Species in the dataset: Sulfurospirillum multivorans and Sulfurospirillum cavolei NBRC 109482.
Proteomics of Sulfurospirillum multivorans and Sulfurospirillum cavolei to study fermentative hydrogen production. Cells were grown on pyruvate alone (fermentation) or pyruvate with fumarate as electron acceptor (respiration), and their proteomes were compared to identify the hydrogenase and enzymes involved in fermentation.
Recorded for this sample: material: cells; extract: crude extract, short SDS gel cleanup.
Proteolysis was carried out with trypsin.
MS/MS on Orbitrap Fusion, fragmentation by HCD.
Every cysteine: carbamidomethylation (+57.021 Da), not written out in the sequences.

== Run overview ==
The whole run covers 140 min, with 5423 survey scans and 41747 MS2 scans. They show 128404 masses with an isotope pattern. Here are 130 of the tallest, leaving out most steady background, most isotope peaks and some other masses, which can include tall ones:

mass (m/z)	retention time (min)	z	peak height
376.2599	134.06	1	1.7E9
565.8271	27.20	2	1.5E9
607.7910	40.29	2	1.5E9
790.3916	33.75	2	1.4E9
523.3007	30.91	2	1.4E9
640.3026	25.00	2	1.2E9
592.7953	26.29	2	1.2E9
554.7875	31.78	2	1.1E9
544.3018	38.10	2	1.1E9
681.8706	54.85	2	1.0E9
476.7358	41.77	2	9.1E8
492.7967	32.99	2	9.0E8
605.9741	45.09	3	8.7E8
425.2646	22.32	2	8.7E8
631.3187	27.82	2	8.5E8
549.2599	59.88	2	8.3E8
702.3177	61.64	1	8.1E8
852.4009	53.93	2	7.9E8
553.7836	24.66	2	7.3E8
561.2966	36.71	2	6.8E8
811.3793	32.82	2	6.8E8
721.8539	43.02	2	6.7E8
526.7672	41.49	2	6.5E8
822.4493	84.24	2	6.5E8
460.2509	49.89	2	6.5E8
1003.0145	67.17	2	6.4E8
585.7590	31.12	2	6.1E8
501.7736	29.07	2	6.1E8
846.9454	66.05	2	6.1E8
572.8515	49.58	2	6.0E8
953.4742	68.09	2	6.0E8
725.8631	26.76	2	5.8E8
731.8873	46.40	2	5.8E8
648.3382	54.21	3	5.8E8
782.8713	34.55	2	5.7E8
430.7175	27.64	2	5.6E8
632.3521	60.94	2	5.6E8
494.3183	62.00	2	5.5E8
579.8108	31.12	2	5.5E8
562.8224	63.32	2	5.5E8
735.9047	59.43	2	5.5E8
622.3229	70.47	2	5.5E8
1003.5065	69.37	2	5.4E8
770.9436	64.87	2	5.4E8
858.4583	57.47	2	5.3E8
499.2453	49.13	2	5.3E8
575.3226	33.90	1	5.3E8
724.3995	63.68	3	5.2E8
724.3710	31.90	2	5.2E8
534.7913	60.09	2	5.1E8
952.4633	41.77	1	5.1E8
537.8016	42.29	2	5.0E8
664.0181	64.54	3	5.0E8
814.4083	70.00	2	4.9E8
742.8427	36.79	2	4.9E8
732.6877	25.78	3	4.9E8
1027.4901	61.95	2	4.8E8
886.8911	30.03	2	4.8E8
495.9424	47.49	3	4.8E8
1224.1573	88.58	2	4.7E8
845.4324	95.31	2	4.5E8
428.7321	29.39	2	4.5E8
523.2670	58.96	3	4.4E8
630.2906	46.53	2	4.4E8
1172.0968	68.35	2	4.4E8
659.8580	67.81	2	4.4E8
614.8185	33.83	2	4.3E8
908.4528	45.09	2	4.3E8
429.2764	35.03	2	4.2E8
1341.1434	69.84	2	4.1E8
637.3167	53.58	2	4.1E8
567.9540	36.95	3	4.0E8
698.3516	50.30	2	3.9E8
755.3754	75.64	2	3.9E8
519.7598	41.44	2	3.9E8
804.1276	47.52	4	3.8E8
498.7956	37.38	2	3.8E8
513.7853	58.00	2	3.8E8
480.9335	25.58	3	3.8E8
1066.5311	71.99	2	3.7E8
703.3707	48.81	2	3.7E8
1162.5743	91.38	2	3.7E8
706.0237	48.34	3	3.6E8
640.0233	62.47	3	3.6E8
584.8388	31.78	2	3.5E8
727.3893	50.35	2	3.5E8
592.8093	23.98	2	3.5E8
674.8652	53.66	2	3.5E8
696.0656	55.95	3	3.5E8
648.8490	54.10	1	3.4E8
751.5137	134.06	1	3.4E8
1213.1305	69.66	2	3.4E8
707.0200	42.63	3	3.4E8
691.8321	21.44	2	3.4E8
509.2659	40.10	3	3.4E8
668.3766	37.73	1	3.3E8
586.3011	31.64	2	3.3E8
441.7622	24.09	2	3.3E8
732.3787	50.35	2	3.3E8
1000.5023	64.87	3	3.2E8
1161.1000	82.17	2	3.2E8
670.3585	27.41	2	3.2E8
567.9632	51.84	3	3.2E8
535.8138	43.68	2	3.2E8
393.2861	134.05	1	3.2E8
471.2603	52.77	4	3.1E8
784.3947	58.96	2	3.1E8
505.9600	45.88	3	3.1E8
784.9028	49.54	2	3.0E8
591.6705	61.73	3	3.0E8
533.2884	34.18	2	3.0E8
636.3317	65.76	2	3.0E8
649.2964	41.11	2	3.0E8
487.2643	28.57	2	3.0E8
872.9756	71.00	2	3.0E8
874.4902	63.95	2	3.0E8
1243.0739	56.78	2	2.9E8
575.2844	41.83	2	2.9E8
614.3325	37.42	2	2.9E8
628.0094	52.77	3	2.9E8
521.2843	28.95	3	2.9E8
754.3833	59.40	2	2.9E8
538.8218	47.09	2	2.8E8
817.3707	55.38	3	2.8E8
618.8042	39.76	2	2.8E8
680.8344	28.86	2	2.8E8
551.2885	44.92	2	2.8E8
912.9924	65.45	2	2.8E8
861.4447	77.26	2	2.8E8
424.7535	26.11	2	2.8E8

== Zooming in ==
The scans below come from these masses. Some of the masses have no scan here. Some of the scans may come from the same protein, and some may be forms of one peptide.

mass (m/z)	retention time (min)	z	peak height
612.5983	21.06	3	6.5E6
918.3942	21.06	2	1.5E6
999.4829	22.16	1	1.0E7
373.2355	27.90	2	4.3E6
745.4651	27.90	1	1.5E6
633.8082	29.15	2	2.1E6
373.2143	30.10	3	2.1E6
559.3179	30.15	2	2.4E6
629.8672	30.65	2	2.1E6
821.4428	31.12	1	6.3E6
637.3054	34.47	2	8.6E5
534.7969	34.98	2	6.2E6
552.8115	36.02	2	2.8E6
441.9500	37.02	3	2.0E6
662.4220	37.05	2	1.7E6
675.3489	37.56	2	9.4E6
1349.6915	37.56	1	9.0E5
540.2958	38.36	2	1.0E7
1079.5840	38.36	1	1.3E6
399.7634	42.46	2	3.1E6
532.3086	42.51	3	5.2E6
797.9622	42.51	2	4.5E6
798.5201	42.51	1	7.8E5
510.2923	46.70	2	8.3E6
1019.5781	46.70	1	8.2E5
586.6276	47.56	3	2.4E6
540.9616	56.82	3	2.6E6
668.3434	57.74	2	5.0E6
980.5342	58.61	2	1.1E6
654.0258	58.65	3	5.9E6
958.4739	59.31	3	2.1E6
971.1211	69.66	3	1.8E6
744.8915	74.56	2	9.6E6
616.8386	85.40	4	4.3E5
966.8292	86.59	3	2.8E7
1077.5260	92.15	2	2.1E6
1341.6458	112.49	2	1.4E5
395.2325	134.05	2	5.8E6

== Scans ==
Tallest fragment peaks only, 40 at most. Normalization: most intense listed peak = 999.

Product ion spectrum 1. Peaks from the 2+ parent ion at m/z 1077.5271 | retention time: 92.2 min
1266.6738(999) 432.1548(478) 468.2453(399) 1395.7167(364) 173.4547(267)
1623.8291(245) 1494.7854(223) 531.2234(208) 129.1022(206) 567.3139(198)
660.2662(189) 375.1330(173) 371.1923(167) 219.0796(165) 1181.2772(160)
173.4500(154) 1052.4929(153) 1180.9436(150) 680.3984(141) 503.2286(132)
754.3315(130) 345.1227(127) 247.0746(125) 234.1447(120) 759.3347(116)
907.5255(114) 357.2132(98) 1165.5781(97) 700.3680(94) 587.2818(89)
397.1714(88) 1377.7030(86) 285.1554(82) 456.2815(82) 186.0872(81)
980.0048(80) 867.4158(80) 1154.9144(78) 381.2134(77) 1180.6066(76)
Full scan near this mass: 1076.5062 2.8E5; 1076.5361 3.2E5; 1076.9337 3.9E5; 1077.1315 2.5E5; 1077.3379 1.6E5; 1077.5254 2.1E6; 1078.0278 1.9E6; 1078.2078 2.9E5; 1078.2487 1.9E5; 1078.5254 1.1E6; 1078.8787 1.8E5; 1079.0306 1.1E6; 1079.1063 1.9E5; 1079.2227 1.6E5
Labelled peaks:
y(2) +SK	234.14
y(3) +F	381.21
y(4) +S	468.25
y(5) +V	567.31
y(6) +L	680.40
y(8) +NL	907.53
y(11) +PFD	1266.67
y(12) +E	1395.72
y(13) +V	1494.79
y(14) +E	1623.83
b(2) +DM	247.07
b(3) +Q	375.13
b(4) +G	432.15
b(5) +V	531.22
b(6) +E	660.27
b(7) +V	759.33
y(1)-H2O	129.10
y(12)-H2O	1377.70
a(2)	219.08
a(5)	503.23
int(QG)	186.09
int(QGV)	285.16
int(PFDNL)	587.28
int(PFDNLL)	700.37
Proposed peptide: DMQGVEVEPFDNLLVSFSK, confident, 99%

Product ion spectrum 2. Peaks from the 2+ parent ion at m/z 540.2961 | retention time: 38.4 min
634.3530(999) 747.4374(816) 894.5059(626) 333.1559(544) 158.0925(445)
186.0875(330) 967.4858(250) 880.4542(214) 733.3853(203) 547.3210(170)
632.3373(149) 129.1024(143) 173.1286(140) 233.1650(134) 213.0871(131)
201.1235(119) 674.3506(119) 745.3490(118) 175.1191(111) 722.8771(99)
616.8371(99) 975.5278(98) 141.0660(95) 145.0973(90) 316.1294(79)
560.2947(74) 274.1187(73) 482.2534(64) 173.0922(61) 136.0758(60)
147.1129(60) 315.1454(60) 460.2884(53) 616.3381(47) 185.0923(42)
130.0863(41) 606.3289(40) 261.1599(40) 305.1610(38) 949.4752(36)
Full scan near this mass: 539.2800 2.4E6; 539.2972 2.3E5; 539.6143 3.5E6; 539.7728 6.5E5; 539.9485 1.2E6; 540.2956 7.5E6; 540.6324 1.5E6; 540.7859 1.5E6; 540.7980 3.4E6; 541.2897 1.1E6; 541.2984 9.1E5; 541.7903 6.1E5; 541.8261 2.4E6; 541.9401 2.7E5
Labelled peaks:
y(1) +R	175.12
y(4) +SVV	460.29
y(5) +S	547.32
y(6) +S	634.35
y(7) +I	747.44
y(8) +F	894.51
b(2) +NA	186.09
b(3) +F	333.16
y(6)-H2O	616.34
b(3)-H2O	315.15
b(3)-NH3	316.13
a(2)	158.09
a(3)	305.16
int(FI-CO)	233.17
int(FI)	261.16
Proposed peptide: NAFISSSVVR, confident, 99%
Looks chimeric with: ISFTSEQIR [z=2] - b(2) 201.12, y(5) 632.34, y(6) 733.39, y(7) 880.45, y(8) 967.49

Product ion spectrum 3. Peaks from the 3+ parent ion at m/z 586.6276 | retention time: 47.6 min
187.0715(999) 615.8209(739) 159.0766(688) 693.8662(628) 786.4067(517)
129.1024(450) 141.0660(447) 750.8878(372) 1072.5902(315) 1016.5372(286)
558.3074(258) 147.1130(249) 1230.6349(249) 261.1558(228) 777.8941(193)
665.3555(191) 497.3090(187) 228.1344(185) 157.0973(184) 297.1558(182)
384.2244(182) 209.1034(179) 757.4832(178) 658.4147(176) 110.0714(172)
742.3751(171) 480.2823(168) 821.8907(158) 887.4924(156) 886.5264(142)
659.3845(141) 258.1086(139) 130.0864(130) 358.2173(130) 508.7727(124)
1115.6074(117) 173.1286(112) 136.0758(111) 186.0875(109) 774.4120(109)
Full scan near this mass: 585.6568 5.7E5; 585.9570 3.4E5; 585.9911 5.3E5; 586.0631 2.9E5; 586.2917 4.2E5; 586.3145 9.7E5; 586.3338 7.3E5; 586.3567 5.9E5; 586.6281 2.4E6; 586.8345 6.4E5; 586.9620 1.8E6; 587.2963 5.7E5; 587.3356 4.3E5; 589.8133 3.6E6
Labelled peaks:
y(1) +K	147.11
y(3) +GG	261.16
y(6) +RLE	659.38
y(7) +D	774.41
y(8) +I	887.49
y(9) +E	1016.54
y(9) 2+	508.77
y(10) +V	1115.61
y(10) 2+	558.31
y(11) +D	1230.63
y(11) 2+	615.82
y(12) 2+ +V	665.36
y(13) 2+ +G	693.87
y(14) 2+ +N	750.89
y(15) 2+ +A	786.41
b(2) +GE	187.07
b(3) +A	258.11
y(1)-H2O	129.10
y(1)-NH3	130.09
y(14)-NH3 2+	742.38
y(15)-NH3 2+	777.89
a(2)	159.08
int(GV)	157.10
int(AN)	186.09
Proposed peptide: GEANGVDVEIDRLEGGK, confident, 99%

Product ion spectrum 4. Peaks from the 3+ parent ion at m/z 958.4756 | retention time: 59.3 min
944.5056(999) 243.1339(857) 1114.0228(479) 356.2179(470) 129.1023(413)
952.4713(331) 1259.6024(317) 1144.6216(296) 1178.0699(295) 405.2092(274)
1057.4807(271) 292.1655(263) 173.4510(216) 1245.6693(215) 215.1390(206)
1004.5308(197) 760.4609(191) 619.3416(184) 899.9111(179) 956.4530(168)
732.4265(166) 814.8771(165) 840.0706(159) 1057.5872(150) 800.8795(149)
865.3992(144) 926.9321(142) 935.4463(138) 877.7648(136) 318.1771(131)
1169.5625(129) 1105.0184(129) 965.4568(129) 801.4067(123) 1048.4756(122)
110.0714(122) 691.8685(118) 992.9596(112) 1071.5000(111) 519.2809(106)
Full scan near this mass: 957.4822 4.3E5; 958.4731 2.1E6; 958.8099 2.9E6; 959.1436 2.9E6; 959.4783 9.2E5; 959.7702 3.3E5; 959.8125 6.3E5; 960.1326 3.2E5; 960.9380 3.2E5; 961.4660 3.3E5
Labelled peaks:
y(3) +GNK	318.18
y(4) +S	405.21
y(6) +TL	619.34
y(7) +I	732.43
y(9) +PD	944.51
y(10) +L	1057.59
y(11) +S	1144.62
y(12) +T	1245.67
y(13) 2+ +H	691.87
y(17) 2+	935.45
y(18) 2+ +D	992.96
y(19) 2+ +E	1057.48
y(20) 2+ +I	1114.02
y(21) 2+ +K	1178.07
y(22) 2+ +Y	1259.60
y(22) 3+	840.07
y(23) 3+ +I	877.76
b(2) +IE	243.13
b(3) +I	356.22
b(4) +Y	519.28
b(6) +KI	760.46
b(8) +ED	1004.53
b(13) 2+	814.88
b(14) 2+ +T	865.40
b(16) 2+ +SL	965.46
b(18) 2+ +PD	1071.50
y(1)-H2O	129.10
y(17)-NH3 2+	926.93
y(19)-H2O 2+	1048.48
y(20)-H2O 2+	1105.02
b(15)-H2O 2+	899.91
b(16)-H2O 2+	956.45
b(20)-H2O 2+	1169.56
a(2)	215.14
prec-H2O 3+	952.47
int(YK)	292.17
imm. H	110.07
Proposed peptide: IEIYKIEDQEDDHTSLPDITLSGNK, confident, 99%

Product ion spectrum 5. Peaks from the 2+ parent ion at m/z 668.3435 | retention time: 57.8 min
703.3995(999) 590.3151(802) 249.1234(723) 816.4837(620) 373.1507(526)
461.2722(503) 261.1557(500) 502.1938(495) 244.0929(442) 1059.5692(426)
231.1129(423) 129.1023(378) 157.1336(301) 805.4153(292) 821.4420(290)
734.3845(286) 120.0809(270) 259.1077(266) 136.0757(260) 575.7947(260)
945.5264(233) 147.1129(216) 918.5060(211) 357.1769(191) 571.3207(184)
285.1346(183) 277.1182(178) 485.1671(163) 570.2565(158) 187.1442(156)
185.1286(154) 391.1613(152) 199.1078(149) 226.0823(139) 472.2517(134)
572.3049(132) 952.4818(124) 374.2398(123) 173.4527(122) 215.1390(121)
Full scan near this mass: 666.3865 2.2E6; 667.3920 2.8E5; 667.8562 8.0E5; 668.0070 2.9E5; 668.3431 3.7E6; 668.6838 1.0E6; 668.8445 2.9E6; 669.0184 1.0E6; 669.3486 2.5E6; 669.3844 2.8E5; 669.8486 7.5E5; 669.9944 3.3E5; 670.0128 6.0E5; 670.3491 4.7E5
Labelled peaks:
y(1) +K	147.11
y(2) +N	261.16
y(3) +I	374.24
y(4) +S	461.27
y(5) +E	590.32
y(6) +I	703.40
y(7) +L	816.48
y(8) +E	945.53
y(9) +N	1059.57
b(2) +EF	277.12
b(3) +N	391.16
y(1)-H2O	129.10
y(5)-H2O	572.30
b(2)-H2O	259.11
b(3)-H2O	373.15
b(4)-H2O	502.19
a(2)	249.12
int(NE-H2O)	226.08
int(NE)	244.09
int(NEL)	357.18
imm. F	120.08
Proposed peptide: EFNELIESINK, confident, 99%

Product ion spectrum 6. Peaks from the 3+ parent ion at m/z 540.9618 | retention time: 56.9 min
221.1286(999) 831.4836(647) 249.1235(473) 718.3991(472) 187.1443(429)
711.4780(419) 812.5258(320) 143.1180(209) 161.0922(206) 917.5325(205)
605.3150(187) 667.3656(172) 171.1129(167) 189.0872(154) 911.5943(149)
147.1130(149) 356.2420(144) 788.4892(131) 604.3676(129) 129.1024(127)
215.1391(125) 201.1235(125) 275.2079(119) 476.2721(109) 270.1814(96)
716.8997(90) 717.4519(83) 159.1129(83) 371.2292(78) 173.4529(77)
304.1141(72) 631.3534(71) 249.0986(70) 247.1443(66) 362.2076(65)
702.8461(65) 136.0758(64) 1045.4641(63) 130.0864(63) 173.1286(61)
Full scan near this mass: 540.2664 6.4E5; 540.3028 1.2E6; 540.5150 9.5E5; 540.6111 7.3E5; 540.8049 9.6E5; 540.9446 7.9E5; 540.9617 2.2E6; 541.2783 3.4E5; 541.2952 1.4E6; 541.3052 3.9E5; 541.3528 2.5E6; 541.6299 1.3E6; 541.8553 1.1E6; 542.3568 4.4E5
Labelled peaks:
y(1) +K	147.11
y(2) +K	275.21
y(5) +TLD	604.37
y(6) +L	717.45
y(7) +A	788.49
y(8) +E	917.53
y(12) 2+	667.37
y(13) 2+ +V	716.90
b(2) +TS	189.09
y(1)-H2O	129.10
y(1)-NH3	130.09
a(2)	161.09
Proposed peptide: TSVSDTIEALTLDKK, confident, 99%
Looks chimeric with: TFILESLEK [z=2] - b(2) 249.12, b(3) 362.21, y(4) 476.27, y(5) 605.32, y(6) 718.40, y(7) 831.48

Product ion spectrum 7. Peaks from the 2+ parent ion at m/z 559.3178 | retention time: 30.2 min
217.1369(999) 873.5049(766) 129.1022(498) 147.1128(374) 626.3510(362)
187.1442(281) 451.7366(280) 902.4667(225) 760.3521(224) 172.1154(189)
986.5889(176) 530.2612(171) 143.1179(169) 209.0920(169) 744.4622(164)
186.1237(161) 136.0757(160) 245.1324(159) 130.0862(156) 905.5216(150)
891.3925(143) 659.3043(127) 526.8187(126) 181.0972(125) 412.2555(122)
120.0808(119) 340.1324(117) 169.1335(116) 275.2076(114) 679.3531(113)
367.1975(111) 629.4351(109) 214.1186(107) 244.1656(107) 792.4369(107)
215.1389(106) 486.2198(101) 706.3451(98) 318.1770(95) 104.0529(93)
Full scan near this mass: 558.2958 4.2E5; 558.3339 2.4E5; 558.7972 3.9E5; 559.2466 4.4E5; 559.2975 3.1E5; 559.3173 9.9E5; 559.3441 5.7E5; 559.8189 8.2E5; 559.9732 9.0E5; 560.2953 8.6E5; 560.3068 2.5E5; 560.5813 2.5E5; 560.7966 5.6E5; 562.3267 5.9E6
Labelled peaks:
y(1) +K	147.11
y(2) +K	275.21
y(5) +IQI	629.44
y(6) +D	744.46
y(7) +E	873.50
y(8) +I	986.59
b(2) +MI	245.13
y(1)-H2O	129.10
y(1)-NH3	130.09
a(2)	217.14
int(EDIQ)	486.22
imm. M	104.05
Proposed peptide: MIEDIQIKK, confident, 99%

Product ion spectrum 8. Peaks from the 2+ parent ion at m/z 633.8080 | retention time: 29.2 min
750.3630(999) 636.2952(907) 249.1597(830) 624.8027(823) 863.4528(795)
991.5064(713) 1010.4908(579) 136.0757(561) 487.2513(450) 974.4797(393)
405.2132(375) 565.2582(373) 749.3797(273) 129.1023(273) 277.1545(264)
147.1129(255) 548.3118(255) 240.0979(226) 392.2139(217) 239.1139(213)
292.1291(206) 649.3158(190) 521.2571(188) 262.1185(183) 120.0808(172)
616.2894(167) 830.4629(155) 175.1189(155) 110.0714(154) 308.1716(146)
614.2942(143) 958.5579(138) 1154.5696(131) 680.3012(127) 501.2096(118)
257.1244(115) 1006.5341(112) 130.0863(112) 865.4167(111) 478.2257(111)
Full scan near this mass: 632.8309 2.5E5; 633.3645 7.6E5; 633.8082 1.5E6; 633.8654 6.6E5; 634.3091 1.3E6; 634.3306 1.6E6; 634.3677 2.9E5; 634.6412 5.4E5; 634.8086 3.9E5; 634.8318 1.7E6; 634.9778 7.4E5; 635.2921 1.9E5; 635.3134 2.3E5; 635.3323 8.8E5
Labelled peaks:
y(1) +R	175.12
y(4) +SSE	478.23
y(5) +S	565.26
y(6) +A	636.30
y(7) +I	749.38
y(9) +FN	1010.49
b(2) +QQ	257.12
b(2)-H2O	239.11
b(2)-NH3	240.10
b(4)-NH3	501.21
b(5)-NH3	614.29
prec-H2O 2+	624.80
imm. F	120.08
Proposed peptide: QQFNIASSSER, confident, 99%
Looks chimeric with: LYQITQESGTK [z=2] - y(1) 147.11, b(2) 277.15, y(4) 392.21, b(3) 405.21, y(5) 521.26, y(6) 649.32, y(7) 750.36, y(8) 863.45, y(9) 991.51, y(10) 1154.57

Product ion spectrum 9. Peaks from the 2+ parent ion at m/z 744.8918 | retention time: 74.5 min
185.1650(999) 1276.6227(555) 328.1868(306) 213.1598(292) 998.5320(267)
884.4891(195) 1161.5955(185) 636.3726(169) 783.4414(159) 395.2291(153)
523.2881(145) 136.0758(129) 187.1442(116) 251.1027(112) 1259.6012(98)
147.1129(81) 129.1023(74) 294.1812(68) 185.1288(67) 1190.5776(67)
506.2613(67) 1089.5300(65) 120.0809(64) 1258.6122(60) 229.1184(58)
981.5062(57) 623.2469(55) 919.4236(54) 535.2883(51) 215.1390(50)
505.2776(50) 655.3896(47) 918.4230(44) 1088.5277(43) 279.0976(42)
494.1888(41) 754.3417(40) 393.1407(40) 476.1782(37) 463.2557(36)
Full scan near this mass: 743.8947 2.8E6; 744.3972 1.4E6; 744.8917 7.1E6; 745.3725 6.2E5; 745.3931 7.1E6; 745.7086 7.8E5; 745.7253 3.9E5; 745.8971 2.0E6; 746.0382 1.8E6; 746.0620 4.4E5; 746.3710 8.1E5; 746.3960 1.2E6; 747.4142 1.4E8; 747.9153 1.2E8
Labelled peaks:
y(1) +K	147.11
y(2) +F	294.18
y(3) +T	395.23
y(4) +Q	523.29
y(5) +L	636.37
y(6) +F	783.44
y(7) +T	884.49
y(8) +N	998.53
y(9) +Y	1161.60
y(10) +D	1276.62
b(2) +VI	213.16
b(3) +D	328.19
y(1)-H2O	129.10
y(4)-H2O	505.28
y(4)-NH3	506.26
y(8)-NH3	981.51
y(10)-H2O	1258.61
y(10)-NH3	1259.60
a(2)	185.17
int(ID)	229.12
int(DY-CO)	251.10
int(DY)	279.10
int(DYN)	393.14
int(DYNT)	494.19
imm. F	120.08
imm. Y	136.08
Proposed peptide: VIDYNTFLQTFK, confident, 99%

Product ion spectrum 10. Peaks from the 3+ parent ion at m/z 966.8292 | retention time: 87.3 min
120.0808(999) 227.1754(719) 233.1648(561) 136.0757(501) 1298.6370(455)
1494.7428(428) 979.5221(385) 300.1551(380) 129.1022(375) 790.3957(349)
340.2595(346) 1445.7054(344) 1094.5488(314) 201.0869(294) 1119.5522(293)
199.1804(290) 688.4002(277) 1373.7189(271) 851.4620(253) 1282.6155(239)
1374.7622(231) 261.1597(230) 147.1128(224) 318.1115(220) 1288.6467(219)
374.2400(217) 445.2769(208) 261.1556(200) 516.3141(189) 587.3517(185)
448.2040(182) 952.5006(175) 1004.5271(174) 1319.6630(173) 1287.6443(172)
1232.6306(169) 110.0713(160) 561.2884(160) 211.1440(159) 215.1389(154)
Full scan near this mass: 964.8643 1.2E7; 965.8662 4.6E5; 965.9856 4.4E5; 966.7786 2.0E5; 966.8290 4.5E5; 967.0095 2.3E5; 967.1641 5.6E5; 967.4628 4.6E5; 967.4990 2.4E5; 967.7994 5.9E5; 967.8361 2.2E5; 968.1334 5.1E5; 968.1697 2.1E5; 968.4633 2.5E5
Labelled peaks: none made
Proposed peptide: no confident match
A peptide near this m/z would explain some peaks: FLSSPIIDKESGEVLYDTLTQLDEGK [z=3] - y(1) 147.11, b(2) 261.16, y(4) 448.20, y(5) 561.29, y(7) 790.40, y(9) 1004.53, y(10) 1119.55, y(11) 1282.62

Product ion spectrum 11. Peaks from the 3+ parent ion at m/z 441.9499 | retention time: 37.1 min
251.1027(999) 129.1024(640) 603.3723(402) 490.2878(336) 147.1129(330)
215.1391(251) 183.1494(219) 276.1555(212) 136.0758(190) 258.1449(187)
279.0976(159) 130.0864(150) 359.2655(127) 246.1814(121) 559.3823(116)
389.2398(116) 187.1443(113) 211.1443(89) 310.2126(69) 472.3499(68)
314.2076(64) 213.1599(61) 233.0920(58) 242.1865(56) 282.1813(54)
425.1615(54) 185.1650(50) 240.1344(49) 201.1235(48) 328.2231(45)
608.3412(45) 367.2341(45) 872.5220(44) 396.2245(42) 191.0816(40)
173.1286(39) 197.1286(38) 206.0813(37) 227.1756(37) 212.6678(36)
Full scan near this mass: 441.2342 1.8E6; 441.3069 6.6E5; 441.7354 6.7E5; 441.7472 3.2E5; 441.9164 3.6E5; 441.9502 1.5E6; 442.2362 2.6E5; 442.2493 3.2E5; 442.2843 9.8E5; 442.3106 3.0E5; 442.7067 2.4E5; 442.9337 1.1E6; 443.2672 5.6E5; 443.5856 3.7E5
Labelled peaks:
y(1) +K	147.11
y(2) +V	246.18
y(3) +L	359.27
y(4) +I	472.35
y(5) +S	559.38
y(8) +ANQ	872.52
b(2) +LK	242.19
y(1)-H2O	129.10
y(1)-NH3	130.09
Proposed peptide: LKPIANQSILVK, confident, 99%

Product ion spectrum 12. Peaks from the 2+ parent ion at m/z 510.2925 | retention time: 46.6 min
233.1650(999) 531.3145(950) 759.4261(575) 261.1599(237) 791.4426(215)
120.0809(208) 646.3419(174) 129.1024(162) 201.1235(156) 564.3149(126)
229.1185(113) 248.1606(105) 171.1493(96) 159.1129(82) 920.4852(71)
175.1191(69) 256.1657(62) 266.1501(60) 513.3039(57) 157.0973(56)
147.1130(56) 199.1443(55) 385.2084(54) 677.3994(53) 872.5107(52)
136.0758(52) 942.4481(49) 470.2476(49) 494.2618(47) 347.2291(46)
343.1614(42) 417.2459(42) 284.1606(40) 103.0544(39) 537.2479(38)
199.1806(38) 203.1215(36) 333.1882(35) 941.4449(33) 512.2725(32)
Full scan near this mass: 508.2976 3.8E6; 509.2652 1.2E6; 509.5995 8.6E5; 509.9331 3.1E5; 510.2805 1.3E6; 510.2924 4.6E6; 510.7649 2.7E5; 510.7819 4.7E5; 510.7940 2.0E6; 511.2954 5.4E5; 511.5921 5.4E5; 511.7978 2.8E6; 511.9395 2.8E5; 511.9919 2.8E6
Labelled peaks:
y(1) +K	147.11
y(2) +T	248.16
y(3) +V	347.23
y(5) +PS	531.31
y(6) +D	646.34
y(7) +I	759.43
y(8) +I	872.51
b(2) +FI	261.16
y(1)-H2O	129.10
y(5)-H2O	513.30
a(2)	233.17
int(VT)	201.12
int(ID)	229.12
int(PSV-H2O)	266.15
int(PSV)	284.16
int(PSVT)	385.21
imm. F	120.08
Proposed peptide: FIIDPSVTK, confident, 99%

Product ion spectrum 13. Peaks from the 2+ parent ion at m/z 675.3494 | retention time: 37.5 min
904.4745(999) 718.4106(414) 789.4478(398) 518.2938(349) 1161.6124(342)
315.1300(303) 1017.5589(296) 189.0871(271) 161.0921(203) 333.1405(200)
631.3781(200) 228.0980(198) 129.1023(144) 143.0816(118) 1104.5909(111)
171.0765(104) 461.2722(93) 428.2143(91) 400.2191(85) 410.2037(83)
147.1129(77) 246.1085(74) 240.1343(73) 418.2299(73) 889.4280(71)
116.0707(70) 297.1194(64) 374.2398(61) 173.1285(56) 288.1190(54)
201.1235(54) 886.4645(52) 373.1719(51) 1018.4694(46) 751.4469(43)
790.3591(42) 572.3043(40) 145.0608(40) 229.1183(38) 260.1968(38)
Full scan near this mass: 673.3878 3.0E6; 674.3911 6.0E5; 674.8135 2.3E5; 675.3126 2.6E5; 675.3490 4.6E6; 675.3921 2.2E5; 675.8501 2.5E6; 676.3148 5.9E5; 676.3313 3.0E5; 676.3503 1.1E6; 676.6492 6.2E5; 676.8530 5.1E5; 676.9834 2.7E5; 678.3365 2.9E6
Labelled peaks:
y(1) +K	147.11
y(2) +I	260.20
y(3) +N	374.24
y(4) +S	461.27
y(5) +G	518.29
y(6) +L	631.38
y(7) +S	718.41
y(8) +A	789.45
y(9) +D	904.47
y(10) +I	1017.56
y(11) +S	1104.59
y(12) +G	1161.61
b(2) +ST	189.09
b(3) +G	246.11
b(4) +S	333.14
b(10)	889.43
y(1)-H2O	129.10
y(9)-H2O	886.46
y(12)-H2O 2+	572.30
b(2)-H2O	171.08
b(3)-H2O	228.10
b(4)-H2O	315.13
b(5)-H2O	428.21
a(2)	161.09
int(GS)	145.06
int(SI-CO)	173.13
int(SI)	201.12
int(ID)	229.12
int(GSID)	373.17
Proposed peptide: STGSIDASLGSNIK, confident, 99%

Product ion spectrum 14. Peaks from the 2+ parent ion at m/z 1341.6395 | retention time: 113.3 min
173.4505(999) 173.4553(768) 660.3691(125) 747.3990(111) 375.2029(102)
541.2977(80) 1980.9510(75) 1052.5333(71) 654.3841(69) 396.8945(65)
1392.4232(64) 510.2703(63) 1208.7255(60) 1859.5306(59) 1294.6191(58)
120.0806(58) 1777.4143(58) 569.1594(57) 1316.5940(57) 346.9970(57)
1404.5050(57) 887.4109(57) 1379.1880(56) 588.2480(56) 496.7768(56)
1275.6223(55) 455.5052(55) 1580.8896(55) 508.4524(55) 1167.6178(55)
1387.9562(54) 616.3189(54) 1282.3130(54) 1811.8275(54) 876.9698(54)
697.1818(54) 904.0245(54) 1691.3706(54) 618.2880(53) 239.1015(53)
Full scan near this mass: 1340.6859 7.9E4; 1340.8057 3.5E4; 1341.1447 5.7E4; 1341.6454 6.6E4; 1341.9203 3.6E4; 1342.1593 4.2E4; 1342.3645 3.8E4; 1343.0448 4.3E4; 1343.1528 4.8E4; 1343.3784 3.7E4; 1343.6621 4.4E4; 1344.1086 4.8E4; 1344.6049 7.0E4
Labelled peaks: none made
Proposed peptide: unidentified

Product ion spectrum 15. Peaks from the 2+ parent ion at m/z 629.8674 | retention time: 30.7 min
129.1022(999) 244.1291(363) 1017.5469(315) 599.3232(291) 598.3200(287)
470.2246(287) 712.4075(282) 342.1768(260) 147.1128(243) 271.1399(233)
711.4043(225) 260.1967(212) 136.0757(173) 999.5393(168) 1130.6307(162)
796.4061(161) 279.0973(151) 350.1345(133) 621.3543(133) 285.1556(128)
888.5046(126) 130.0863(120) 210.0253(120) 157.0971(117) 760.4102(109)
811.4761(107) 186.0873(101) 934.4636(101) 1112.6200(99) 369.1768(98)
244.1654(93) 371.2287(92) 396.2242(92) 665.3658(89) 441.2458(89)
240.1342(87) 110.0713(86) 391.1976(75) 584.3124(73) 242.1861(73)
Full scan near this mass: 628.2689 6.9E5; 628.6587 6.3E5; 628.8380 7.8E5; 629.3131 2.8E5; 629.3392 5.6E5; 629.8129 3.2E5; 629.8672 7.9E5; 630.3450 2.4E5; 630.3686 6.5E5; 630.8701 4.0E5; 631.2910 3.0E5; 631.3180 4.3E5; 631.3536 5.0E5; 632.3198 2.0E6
Labelled peaks:
y(1) +K	147.11
y(2) +L	260.20
y(6)	760.41
y(7) +K	888.50
y(8) +E	1017.55
y(9) +I	1130.63
b(2) +KI	242.19
b(3) +E	371.23
b(8)	999.54
b(9) +L	1112.62
y(1)-H2O	129.10
y(1)-NH3	130.09
prec-NH3 2+	621.35
Proposed peptide: KIEKLEEELK, confident, 99%

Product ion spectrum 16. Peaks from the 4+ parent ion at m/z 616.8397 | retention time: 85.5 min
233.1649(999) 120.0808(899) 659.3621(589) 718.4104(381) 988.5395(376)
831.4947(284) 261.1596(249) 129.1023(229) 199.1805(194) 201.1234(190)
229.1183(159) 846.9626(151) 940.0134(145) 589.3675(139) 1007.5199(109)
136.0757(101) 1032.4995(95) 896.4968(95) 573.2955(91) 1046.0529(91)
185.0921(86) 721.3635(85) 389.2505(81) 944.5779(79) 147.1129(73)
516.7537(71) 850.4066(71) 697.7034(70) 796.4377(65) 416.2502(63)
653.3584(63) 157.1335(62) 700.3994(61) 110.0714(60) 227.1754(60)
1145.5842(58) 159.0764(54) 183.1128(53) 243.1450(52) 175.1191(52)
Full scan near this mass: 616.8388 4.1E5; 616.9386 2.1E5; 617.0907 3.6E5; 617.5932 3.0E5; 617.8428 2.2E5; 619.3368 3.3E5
Labelled peaks:
y(1) +K	147.11
y(3) +NK	389.25
y(5) +SI	589.37
y(6) +E	718.41
y(7) +I	831.49
y(7) 2+	416.25
y(8) +L	944.58
y(13) 2+	796.44
y(14) 2+ +T	846.96
y(15) 2+ +V	896.50
y(16) 2+ +S	940.01
y(17) 2+ +P	988.54
y(17) 3+	659.36
y(18) 2+ +D	1046.05
y(18) 3+	697.70
b(2) +FI	261.16
y(1)-H2O	129.10
y(6)-H2O	700.40
a(2)	233.16
int(VT-H2O)	183.11
int(PS)	185.09
int(II-CO)	199.18
int(VT)	201.12
int(II)	227.18
int(ID)	229.12
int(NK)	243.15
imm. F	120.08
Proposed peptide: FIIDPSVTKEFNELIESINKK, confident, 99%

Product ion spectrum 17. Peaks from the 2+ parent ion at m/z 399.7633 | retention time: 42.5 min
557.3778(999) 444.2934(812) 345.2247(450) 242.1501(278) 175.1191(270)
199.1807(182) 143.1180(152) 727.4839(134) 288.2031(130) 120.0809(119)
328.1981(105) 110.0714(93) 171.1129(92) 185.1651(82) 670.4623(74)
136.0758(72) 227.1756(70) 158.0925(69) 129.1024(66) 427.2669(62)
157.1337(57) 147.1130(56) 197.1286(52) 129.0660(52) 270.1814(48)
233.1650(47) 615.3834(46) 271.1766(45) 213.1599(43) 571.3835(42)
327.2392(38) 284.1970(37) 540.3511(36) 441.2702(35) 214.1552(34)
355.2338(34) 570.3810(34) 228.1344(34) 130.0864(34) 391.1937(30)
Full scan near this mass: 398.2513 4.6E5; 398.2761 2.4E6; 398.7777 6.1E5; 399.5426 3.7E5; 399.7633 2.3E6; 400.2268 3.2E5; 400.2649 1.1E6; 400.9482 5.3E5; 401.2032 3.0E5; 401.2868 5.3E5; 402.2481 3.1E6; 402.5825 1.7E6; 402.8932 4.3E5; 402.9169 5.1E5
Labelled peaks:
y(1) +R	175.12
y(2) +I	288.20
y(3) +G	345.22
y(4) +V	444.29
y(5) +L	557.38
y(6) +I	670.46
y(7) +G	727.48
b(2) +AG	129.07
b(3) +I	242.15
b(4) +L	355.23
y(1)-NH3	158.09
y(2)-NH3	271.18
y(3)-NH3	328.20
y(4)-NH3	427.27
y(5)-NH3	540.35
a(3)	214.16
a(4)	327.24
int(GI-CO)	143.12
int(GI)	171.11
int(LV-CO)	185.17
int(IL-CO)	199.18
int(LV)	213.16
int(IL)	227.18
int(LVG)	270.18
int(GIL)	284.20
Proposed peptide: AGILVGIR, confident, 99%

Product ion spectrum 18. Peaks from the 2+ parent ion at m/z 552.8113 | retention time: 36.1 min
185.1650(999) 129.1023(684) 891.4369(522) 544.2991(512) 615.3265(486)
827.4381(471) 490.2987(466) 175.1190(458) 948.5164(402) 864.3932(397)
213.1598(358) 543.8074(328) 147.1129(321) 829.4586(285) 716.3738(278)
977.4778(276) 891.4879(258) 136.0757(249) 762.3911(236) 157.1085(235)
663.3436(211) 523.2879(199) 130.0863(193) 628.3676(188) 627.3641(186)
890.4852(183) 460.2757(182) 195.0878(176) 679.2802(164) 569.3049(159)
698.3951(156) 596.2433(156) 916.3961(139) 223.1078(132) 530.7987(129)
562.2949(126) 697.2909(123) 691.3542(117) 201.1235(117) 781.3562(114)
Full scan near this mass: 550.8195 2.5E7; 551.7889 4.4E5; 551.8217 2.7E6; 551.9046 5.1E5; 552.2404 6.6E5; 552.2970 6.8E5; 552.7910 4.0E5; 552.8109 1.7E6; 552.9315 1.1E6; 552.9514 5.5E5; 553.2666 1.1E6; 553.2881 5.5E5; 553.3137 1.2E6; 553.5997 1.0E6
Labelled peaks:
y(1) +R	175.12
y(4) +ITT	490.30
y(8)	948.52
b(5)	615.33
b(7) +IT	829.46
y(1)-H2O	157.11
prec-H2O 2+	543.81
prec-NH3 2+	544.30
Proposed peptide: RPVFDITTR, confident, 99%

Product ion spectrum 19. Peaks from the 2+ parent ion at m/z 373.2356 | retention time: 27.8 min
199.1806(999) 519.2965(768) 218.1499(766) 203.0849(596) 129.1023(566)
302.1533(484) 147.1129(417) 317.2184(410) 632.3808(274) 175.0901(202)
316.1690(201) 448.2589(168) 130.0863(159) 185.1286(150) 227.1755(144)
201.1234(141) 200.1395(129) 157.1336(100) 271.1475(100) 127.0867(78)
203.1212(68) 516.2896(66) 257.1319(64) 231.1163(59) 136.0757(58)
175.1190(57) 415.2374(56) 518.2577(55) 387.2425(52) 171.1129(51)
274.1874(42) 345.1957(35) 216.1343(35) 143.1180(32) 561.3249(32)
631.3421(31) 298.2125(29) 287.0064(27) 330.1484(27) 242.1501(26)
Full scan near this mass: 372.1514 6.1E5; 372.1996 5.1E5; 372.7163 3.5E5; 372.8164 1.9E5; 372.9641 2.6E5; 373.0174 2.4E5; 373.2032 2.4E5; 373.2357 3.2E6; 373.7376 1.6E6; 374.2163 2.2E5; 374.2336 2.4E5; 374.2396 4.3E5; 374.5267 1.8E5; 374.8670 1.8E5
Labelled peaks:
y(1) +K	147.11
y(2) +A	218.15
y(3) +V	317.22
y(4) +M	448.26
y(5) +A	519.30
y(6) +I	632.38
b(2) +II	227.18
b(3) +A	298.21
y(1)-H2O	129.10
y(1)-NH3	130.09
y(2)-H2O	200.14
y(2)-NH3	201.12
a(2)	199.18
int(VA-CO)	143.12
int(IA-CO)	157.13
int(VA)	171.11
int(AM-CO)	175.09
int(IA)	185.13
int(AM)	203.08
int(MV-CO)	203.12
int(MV)	231.12
int(AMV)	302.15
int(IAM)	316.17
int(IAMV)	415.24
Proposed peptide: IIAMVAK, confident, 99%

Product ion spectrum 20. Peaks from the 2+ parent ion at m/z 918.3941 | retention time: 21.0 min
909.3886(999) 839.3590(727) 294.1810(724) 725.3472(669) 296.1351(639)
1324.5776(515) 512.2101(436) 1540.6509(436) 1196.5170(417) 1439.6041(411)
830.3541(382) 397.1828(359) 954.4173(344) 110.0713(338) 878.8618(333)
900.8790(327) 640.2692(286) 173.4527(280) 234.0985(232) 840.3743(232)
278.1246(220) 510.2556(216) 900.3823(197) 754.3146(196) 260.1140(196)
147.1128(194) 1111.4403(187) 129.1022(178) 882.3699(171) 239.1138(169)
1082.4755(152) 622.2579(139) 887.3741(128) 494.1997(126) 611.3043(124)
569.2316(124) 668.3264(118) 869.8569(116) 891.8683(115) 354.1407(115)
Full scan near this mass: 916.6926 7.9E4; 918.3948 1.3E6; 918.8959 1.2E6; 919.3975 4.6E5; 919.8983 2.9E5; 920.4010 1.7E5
Labelled peaks:
y(1) +K	147.11
y(2) +F	294.18
y(4) +SE	510.26
y(5) +T	611.30
y(6) +G	668.33
y(7) +G	725.35
y(8) +D	840.37
y(9) +N	954.42
y(10) +Q	1082.48
y(11) +N	1196.52
y(13) +GA	1324.58
y(14) +D	1439.60
y(15) +T	1540.65
y(16) 2+ +H	839.36
b(3) +GTH	296.14
b(4) +T	397.18
b(5) +D	512.21
b(6) +G	569.23
b(7) +A	640.27
b(8) +N	754.31
b(9) +Q	882.37
b(11) +ND	1111.44
y(1)-H2O	129.10
y(16)-H2O 2+	830.35
b(3)-H2O	278.12
b(5)-H2O	494.20
b(7)-H2O	622.26
prec-H2O 2+	909.39
int(TH)	239.11
int(HTD)	354.14
imm. H	110.07
Proposed peptide: GTHTDGANQNDGGTSEFK, confident, 99%

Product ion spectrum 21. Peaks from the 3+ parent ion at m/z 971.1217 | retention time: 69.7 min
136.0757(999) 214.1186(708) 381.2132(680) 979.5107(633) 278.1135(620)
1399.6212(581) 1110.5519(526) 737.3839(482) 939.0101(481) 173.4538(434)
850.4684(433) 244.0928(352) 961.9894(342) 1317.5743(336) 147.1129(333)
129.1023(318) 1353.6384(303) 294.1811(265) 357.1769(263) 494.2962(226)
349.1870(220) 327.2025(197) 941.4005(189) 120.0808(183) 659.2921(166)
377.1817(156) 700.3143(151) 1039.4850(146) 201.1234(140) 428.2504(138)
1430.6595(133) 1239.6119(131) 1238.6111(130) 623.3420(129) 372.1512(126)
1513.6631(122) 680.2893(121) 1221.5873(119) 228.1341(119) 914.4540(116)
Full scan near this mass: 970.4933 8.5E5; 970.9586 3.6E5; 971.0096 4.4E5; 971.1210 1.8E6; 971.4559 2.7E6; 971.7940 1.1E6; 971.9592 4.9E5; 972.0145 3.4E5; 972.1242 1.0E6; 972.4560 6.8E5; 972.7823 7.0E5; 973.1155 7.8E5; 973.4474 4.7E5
Labelled peaks:
y(1) +K	147.11
y(2) +F	294.18
y(3) +S	381.21
y(4) +I	494.30
y(5) +E	623.34
y(6) +N	737.38
y(7) +I	850.47
y(8) +E	979.51
y(9) +M	1110.55
y(10) +Q	1238.61
y(11) +D	1353.64
b(3) +GGY	278.11
b(4) +V	377.18
b(10)	1039.49
b(12) +YD	1317.57
b(12) 2+	659.29
b(13) +I	1430.66
y(1)-H2O	129.10
y(10)-NH3	1221.59
a(4)	349.19
int(IS)	201.12
int(VN)	214.12
int(IN)	228.13
int(QD)	244.09
int(DIQ)	357.18
int(QDQ)	372.15
imm. F	120.08
imm. Y	136.08
y(10) iso1	1239.61
Proposed peptide: GGYVNFDKGTYDIQDQMEINEISFK, confident, 99%

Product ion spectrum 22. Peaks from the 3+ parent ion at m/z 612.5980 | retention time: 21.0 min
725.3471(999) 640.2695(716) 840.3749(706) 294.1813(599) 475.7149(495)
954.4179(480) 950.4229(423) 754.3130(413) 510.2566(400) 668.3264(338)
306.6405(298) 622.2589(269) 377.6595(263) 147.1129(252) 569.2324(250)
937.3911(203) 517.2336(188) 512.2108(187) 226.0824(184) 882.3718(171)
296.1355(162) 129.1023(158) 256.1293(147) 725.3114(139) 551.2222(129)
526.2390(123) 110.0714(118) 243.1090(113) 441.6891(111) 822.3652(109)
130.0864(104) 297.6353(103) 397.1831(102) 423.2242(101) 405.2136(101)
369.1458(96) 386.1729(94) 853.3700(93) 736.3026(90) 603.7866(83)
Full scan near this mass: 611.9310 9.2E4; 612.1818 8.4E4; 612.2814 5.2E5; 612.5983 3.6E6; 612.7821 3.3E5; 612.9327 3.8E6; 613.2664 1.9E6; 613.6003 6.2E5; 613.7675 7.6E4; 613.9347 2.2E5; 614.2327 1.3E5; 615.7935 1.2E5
The same neutral mass as scan 20, in a different charge state and at about the same time. Shared peaks include scan 20's b(9), y(1), y(2), y(4), y(6), y(7), y(8) and y(9).
Labelled peaks:
y(1) +K	147.11
y(2) +F	294.18
y(3) +E	423.22
y(4) +S	510.26
y(6) +GT	668.33
y(7) +G	725.35
y(8) +D	840.37
y(9) +N	954.42
b(3) +GTH	296.14
b(4) +T	397.18
b(5) +D	512.21
b(6) +G	569.23
b(7) +A	640.27
b(8) +N	754.31
b(8) 2+	377.66
b(9) +Q	882.37
b(9) 2+	441.69
y(1)-H2O	129.10
y(1)-NH3	130.09
y(3)-H2O	405.21
y(8)-H2O	822.37
y(9)-NH3	937.39
b(6)-H2O	551.22
b(7)-H2O	622.26
b(8)-H2O	736.30
b(8)-NH3 2+	369.15
int(NQ)	243.11
imm. H	110.07
Proposed peptide: GTHTDGANQNDGGTSEFK, confident, 99%

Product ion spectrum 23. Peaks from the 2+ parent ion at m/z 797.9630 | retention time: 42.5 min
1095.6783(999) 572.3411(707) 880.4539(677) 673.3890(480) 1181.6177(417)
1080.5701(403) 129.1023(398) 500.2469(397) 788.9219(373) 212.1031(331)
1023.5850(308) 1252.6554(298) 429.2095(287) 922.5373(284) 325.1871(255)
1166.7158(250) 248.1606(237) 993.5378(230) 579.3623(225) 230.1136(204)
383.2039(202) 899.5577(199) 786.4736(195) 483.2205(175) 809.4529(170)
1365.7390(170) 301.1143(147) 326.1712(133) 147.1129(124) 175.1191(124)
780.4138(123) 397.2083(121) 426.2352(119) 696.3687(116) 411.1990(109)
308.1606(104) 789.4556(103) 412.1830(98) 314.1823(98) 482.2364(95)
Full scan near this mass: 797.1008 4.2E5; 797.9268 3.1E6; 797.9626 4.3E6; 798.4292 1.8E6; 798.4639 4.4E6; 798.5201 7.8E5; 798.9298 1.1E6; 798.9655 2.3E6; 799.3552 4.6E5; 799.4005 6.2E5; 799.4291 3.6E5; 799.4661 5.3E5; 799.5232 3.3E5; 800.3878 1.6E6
Labelled peaks:
y(1) +K	147.11
y(2) +T	248.16
y(5) +PNL	572.34
y(6) +T	673.39
y(7) +I	786.47
y(8) +L	899.56
y(10) +PV	1095.68
y(11) +A	1166.72
b(3) +KAN	314.18
b(4) +D	429.21
b(5) +A	500.25
b(7) +PV	696.37
b(8) +L	809.45
b(9) +I	922.54
b(10) +T	1023.59
y(1)-H2O	129.10
b(4)-H2O	411.20
b(4)-NH3	412.18
b(5)-H2O	482.24
b(5)-NH3	483.22
prec-NH3 2+	789.46
int(PN)	212.10
int(AND)	301.11
int(PNL)	325.19
int(ITPN)	426.24
Proposed peptide: KANDAPVLITPNLTK, confident, 99%
Looks chimeric with: QTLATSIGEDYKIR [z=2] - y(1) 175.12, b(2) 230.11, y(4) 579.36, y(7) 880.45, y(8) 993.54, y(9) 1080.57, y(10) 1181.62, y(11) 1252.66, y(12) 1365.74

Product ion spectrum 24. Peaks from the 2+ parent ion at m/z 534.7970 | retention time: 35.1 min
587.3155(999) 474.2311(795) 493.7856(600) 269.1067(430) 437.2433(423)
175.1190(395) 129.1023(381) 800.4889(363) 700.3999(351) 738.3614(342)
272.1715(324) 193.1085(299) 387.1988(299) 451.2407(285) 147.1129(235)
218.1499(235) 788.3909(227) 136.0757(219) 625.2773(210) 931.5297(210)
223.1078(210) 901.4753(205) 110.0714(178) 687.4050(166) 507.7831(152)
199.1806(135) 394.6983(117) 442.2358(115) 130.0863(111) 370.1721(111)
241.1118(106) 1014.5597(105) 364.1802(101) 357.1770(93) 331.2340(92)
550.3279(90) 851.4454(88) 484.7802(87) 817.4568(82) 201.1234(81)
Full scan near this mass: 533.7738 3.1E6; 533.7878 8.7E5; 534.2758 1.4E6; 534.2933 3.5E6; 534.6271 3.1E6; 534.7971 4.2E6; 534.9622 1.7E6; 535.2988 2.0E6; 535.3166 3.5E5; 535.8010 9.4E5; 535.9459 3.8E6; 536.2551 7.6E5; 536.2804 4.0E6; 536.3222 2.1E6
Labelled peaks:
y(1) +K	147.11
y(2) +A	218.15
y(3) +I	331.23
y(7)	687.41
y(8) +I	800.49
y(9) +M	931.53
b(2) +HM	269.11
b(6)	625.28
b(7) +I	738.36
b(8) +I	851.45
y(1)-H2O	129.10
y(1)-NH3	130.09
y(2)-NH3	201.12
b(3)-H2O	364.18
a(2)	241.11
int(IGGE)	357.18
imm. H	110.07
Proposed peptide: HMIGGEIIAK, confident, 99%
Looks chimeric with: SGTRKEELLLSPDR [z=3] - y(1) 175.12, y(3) 387.20, y(4) 474.23, y(5) 587.32, y(6) 700.40, b(7) 788.39, b(8) 901.48, b(9) 1014.56

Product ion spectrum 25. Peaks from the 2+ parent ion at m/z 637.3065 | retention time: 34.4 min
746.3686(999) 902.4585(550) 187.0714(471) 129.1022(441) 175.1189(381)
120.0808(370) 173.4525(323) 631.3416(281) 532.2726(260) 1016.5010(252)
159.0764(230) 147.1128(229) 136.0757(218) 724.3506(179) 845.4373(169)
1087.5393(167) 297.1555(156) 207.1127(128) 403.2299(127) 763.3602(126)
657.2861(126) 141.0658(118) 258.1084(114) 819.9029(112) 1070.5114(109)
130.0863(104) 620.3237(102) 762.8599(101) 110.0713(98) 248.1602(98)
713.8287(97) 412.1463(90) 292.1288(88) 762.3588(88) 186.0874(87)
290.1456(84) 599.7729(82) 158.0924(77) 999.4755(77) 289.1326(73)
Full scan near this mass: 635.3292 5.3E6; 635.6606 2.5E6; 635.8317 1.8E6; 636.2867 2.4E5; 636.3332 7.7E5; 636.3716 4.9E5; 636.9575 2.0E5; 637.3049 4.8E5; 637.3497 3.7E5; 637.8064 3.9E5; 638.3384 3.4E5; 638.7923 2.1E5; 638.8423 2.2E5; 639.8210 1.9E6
Against scan 3, the neutral mass is about 484.26 Da lighter. Recurring here: that scan's b(2) and b(3). Shifted by that mass: scan 3's y(6) to 175.12 (y(1) here), y(7) to 290.15 (y(2) here), y(8) to 403.23 (y(3) here), y(9) to 532.27 (y(4) here), y(10) to 631.34 (y(5) here).
Labelled peaks:
y(1) +R	175.12
y(2) +D	290.15
y(3) +I	403.23
y(4) +E	532.27
y(5) +V	631.34
y(6) +D	746.37
y(7) +V	845.44
y(8) +G	902.46
y(9) +N	1016.50
y(10) +A	1087.54
b(2) +GE	187.07
b(3) +A	258.11
y(1)-NH3	158.09
y(9)-NH3	999.48
y(10)-NH3	1070.51
b(5)-NH3	412.15
a(2)	159.08
int(AN)	186.09
Proposed peptide: GEANGVDVEIDR, confident, 99%

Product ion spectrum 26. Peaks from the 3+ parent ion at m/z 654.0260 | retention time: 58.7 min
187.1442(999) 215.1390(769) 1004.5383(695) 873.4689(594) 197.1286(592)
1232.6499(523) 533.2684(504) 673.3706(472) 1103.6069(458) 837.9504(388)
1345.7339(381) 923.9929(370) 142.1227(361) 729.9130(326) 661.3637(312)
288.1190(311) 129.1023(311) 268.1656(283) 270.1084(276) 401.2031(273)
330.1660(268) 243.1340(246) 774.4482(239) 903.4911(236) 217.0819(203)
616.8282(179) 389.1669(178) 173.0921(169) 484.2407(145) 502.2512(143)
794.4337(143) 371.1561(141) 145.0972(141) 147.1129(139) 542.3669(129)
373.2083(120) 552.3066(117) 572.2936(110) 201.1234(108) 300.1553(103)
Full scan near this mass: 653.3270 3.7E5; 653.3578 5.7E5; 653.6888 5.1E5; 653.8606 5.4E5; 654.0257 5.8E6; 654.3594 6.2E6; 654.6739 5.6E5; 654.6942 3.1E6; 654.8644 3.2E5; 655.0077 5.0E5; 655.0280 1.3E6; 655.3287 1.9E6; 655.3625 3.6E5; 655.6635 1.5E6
Labelled peaks:
y(1) +K	147.11
y(5)	533.27
y(6) +K	661.36
y(7) +L	774.45
y(8) +E	903.49
y(9) +T	1004.54
y(10) +V	1103.61
y(10) 2+	552.31
y(11) +E	1232.65
y(11) 2+	616.83
y(12) +L	1345.73
y(12) 2+	673.37
y(13) 2+ +I	729.91
y(14) 2+ +E	794.43
y(15) 2+ +S	837.95
y(16) 2+ +A	873.47
y(17) 2+ +T	923.99
b(2) +IT	215.14
b(4) +AS	373.21
b(5) +E	502.25
y(1)-H2O	129.10
b(2)-H2O	197.13
b(3)-H2O	268.17
b(5)-H2O	484.24
a(2)	187.14
int(TA-CO)	145.10
int(TA)	173.09
int(VT)	201.12
int(SE)	217.08
int(EI)	243.13
int(ASE-H2O)	270.11
int(ASE)	288.12
int(SEI)	330.17
int(TASE)	389.17
int(ASEI)	401.20
Proposed peptide: ITASEILEVTELKGTNNK, confident, 99%

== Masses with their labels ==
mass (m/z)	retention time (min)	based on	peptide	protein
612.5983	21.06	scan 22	GTHTDGANQNDGGTSEFK	Flagellar Assembly Protein A N-terminal region domain-containing protein (A0AA86ALC4)
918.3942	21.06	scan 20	GTHTDGANQNDGGTSEFK	Flagellar Assembly Protein A N-terminal region domain-containing protein (A0AA86ALC4)
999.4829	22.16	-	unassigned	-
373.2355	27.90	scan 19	IIAMVAK	Flagellar Assembly Protein A N-terminal region domain-containing protein (A0AA86ALC4)
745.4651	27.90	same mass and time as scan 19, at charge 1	IIAMVAK	Flagellar Assembly Protein A N-terminal region domain-containing protein (A0AA86ALC4)
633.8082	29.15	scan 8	QQFNIASSSER	rpoN2
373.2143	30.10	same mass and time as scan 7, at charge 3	MIEDIQIKK	Flagellar Assembly Protein A N-terminal region domain-containing protein (A0AA86ALC4)
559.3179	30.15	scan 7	MIEDIQIKK	Flagellar Assembly Protein A N-terminal region domain-containing protein (A0AA86ALC4)
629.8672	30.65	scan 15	KIEKLEEELK	Flagellar Assembly Protein A N-terminal region domain-containing protein (A0AA86ALC4)
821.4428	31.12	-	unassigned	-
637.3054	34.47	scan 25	GEANGVDVEIDR	Flagellar Assembly Protein A N-terminal region domain-containing protein (A0AA86ALC4)
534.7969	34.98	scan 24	HMIGGEIIAK	Flagellar Assembly Protein A N-terminal region domain-containing protein (A0AA86ALC4)
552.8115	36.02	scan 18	RPVFDITTR	coaD
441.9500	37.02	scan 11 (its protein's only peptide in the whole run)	LKPIANQSILVK	DUF2393 domain-containing protein (A0AA86DYL7) (rests on one peptide)
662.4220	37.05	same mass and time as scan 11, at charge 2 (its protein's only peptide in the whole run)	LKPIANQSILVK	DUF2393 domain-containing protein (A0AA86DYL7) (rests on one peptide)
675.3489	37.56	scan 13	STGSIDASLGSNIK	Flagellar Assembly Protein A N-terminal region domain-containing protein (A0AA86ALC4)
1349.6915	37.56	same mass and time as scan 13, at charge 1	STGSIDASLGSNIK	Flagellar Assembly Protein A N-terminal region domain-containing protein (A0AA86ALC4)
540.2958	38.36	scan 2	NAFISSSVVR	coaD
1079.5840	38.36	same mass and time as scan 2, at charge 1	NAFISSSVVR	coaD
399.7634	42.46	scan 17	AGILVGIR	Flagellar Assembly Protein A N-terminal region domain-containing protein (A0AA86ALC4)
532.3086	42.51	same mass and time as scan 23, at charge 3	KANDAPVLITPNLTK	Flagellar Assembly Protein A N-terminal region domain-containing protein (A0AA86ALC4)
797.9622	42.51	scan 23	KANDAPVLITPNLTK	Flagellar Assembly Protein A N-terminal region domain-containing protein (A0AA86ALC4)
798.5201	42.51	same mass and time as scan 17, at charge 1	AGILVGIR	Flagellar Assembly Protein A N-terminal region domain-containing protein (A0AA86ALC4)
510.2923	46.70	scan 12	FIIDPSVTK	Flagellar Assembly Protein A N-terminal region domain-containing protein (A0AA86ALC4)
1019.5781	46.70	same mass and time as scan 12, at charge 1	FIIDPSVTK	Flagellar Assembly Protein A N-terminal region domain-containing protein (A0AA86ALC4)
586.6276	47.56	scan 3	GEANGVDVEIDRLEGGK	Flagellar Assembly Protein A N-terminal region domain-containing protein (A0AA86ALC4)
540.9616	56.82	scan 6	TSVSDTIEALTLDKK	rpoN2
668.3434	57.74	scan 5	EFNELIESINK	Flagellar Assembly Protein A N-terminal region domain-containing protein (A0AA86ALC4)
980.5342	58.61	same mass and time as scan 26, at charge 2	ITASEILEVTELKGTNNK	Flagellar Assembly Protein A N-terminal region domain-containing protein (A0AA86ALC4)
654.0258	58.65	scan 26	ITASEILEVTELKGTNNK	Flagellar Assembly Protein A N-terminal region domain-containing protein (A0AA86ALC4)
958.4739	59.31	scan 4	IEIYKIEDQEDDHTSLPDITLSGNK	Flagellar Assembly Protein A N-terminal region domain-containing protein (A0AA86ALC4)
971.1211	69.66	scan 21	GGYVNFDKGTYDIQDQMEINEISFK	Flagellar Assembly Protein A N-terminal region domain-containing protein (A0AA86ALC4)
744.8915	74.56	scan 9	VIDYNTFLQTFK	Flagellar Assembly Protein A N-terminal region domain-containing protein (A0AA86ALC4)
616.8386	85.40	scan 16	FIIDPSVTKEFNELIESINKK	Flagellar Assembly Protein A N-terminal region domain-containing protein (A0AA86ALC4)
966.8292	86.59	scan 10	unassigned	-
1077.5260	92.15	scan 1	DMQGVEVEPFDNLLVSFSK	coaD
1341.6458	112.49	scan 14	unassigned	-
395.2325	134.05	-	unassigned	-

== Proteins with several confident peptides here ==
- Scans 1, 2 and 18: 3 peptides of Phosphopantetheine adenylyltransferase (coaD, A0AA86ANA9). These scans cover residues 42-50, 60-78 and 123-132 of its 160 residues.
- Scans 3, 4, 5, 7, 9, 12, 13, 15, 16, 17, 19, 20, 21, 22, 23, 24, 25 and 26: 17 peptides of Flagellar Assembly Protein A N-terminal region domain-containing protein (SMUL_1476, A0AA86ALC4). These scans cover residues 9-26, 101-125, 130-136, 150-158, 161-168, 272-286, 300-338, 403-419, 429-438, 451-498 and 550-561 of its 643 residues.
- Scans 6 and 8: 2 peptides of RNA polymerase sigma-54 factor RpoN (rpoN2, A0AA86ALE1). These scans cover residues 72-86 and 405-415 of its 423 residues.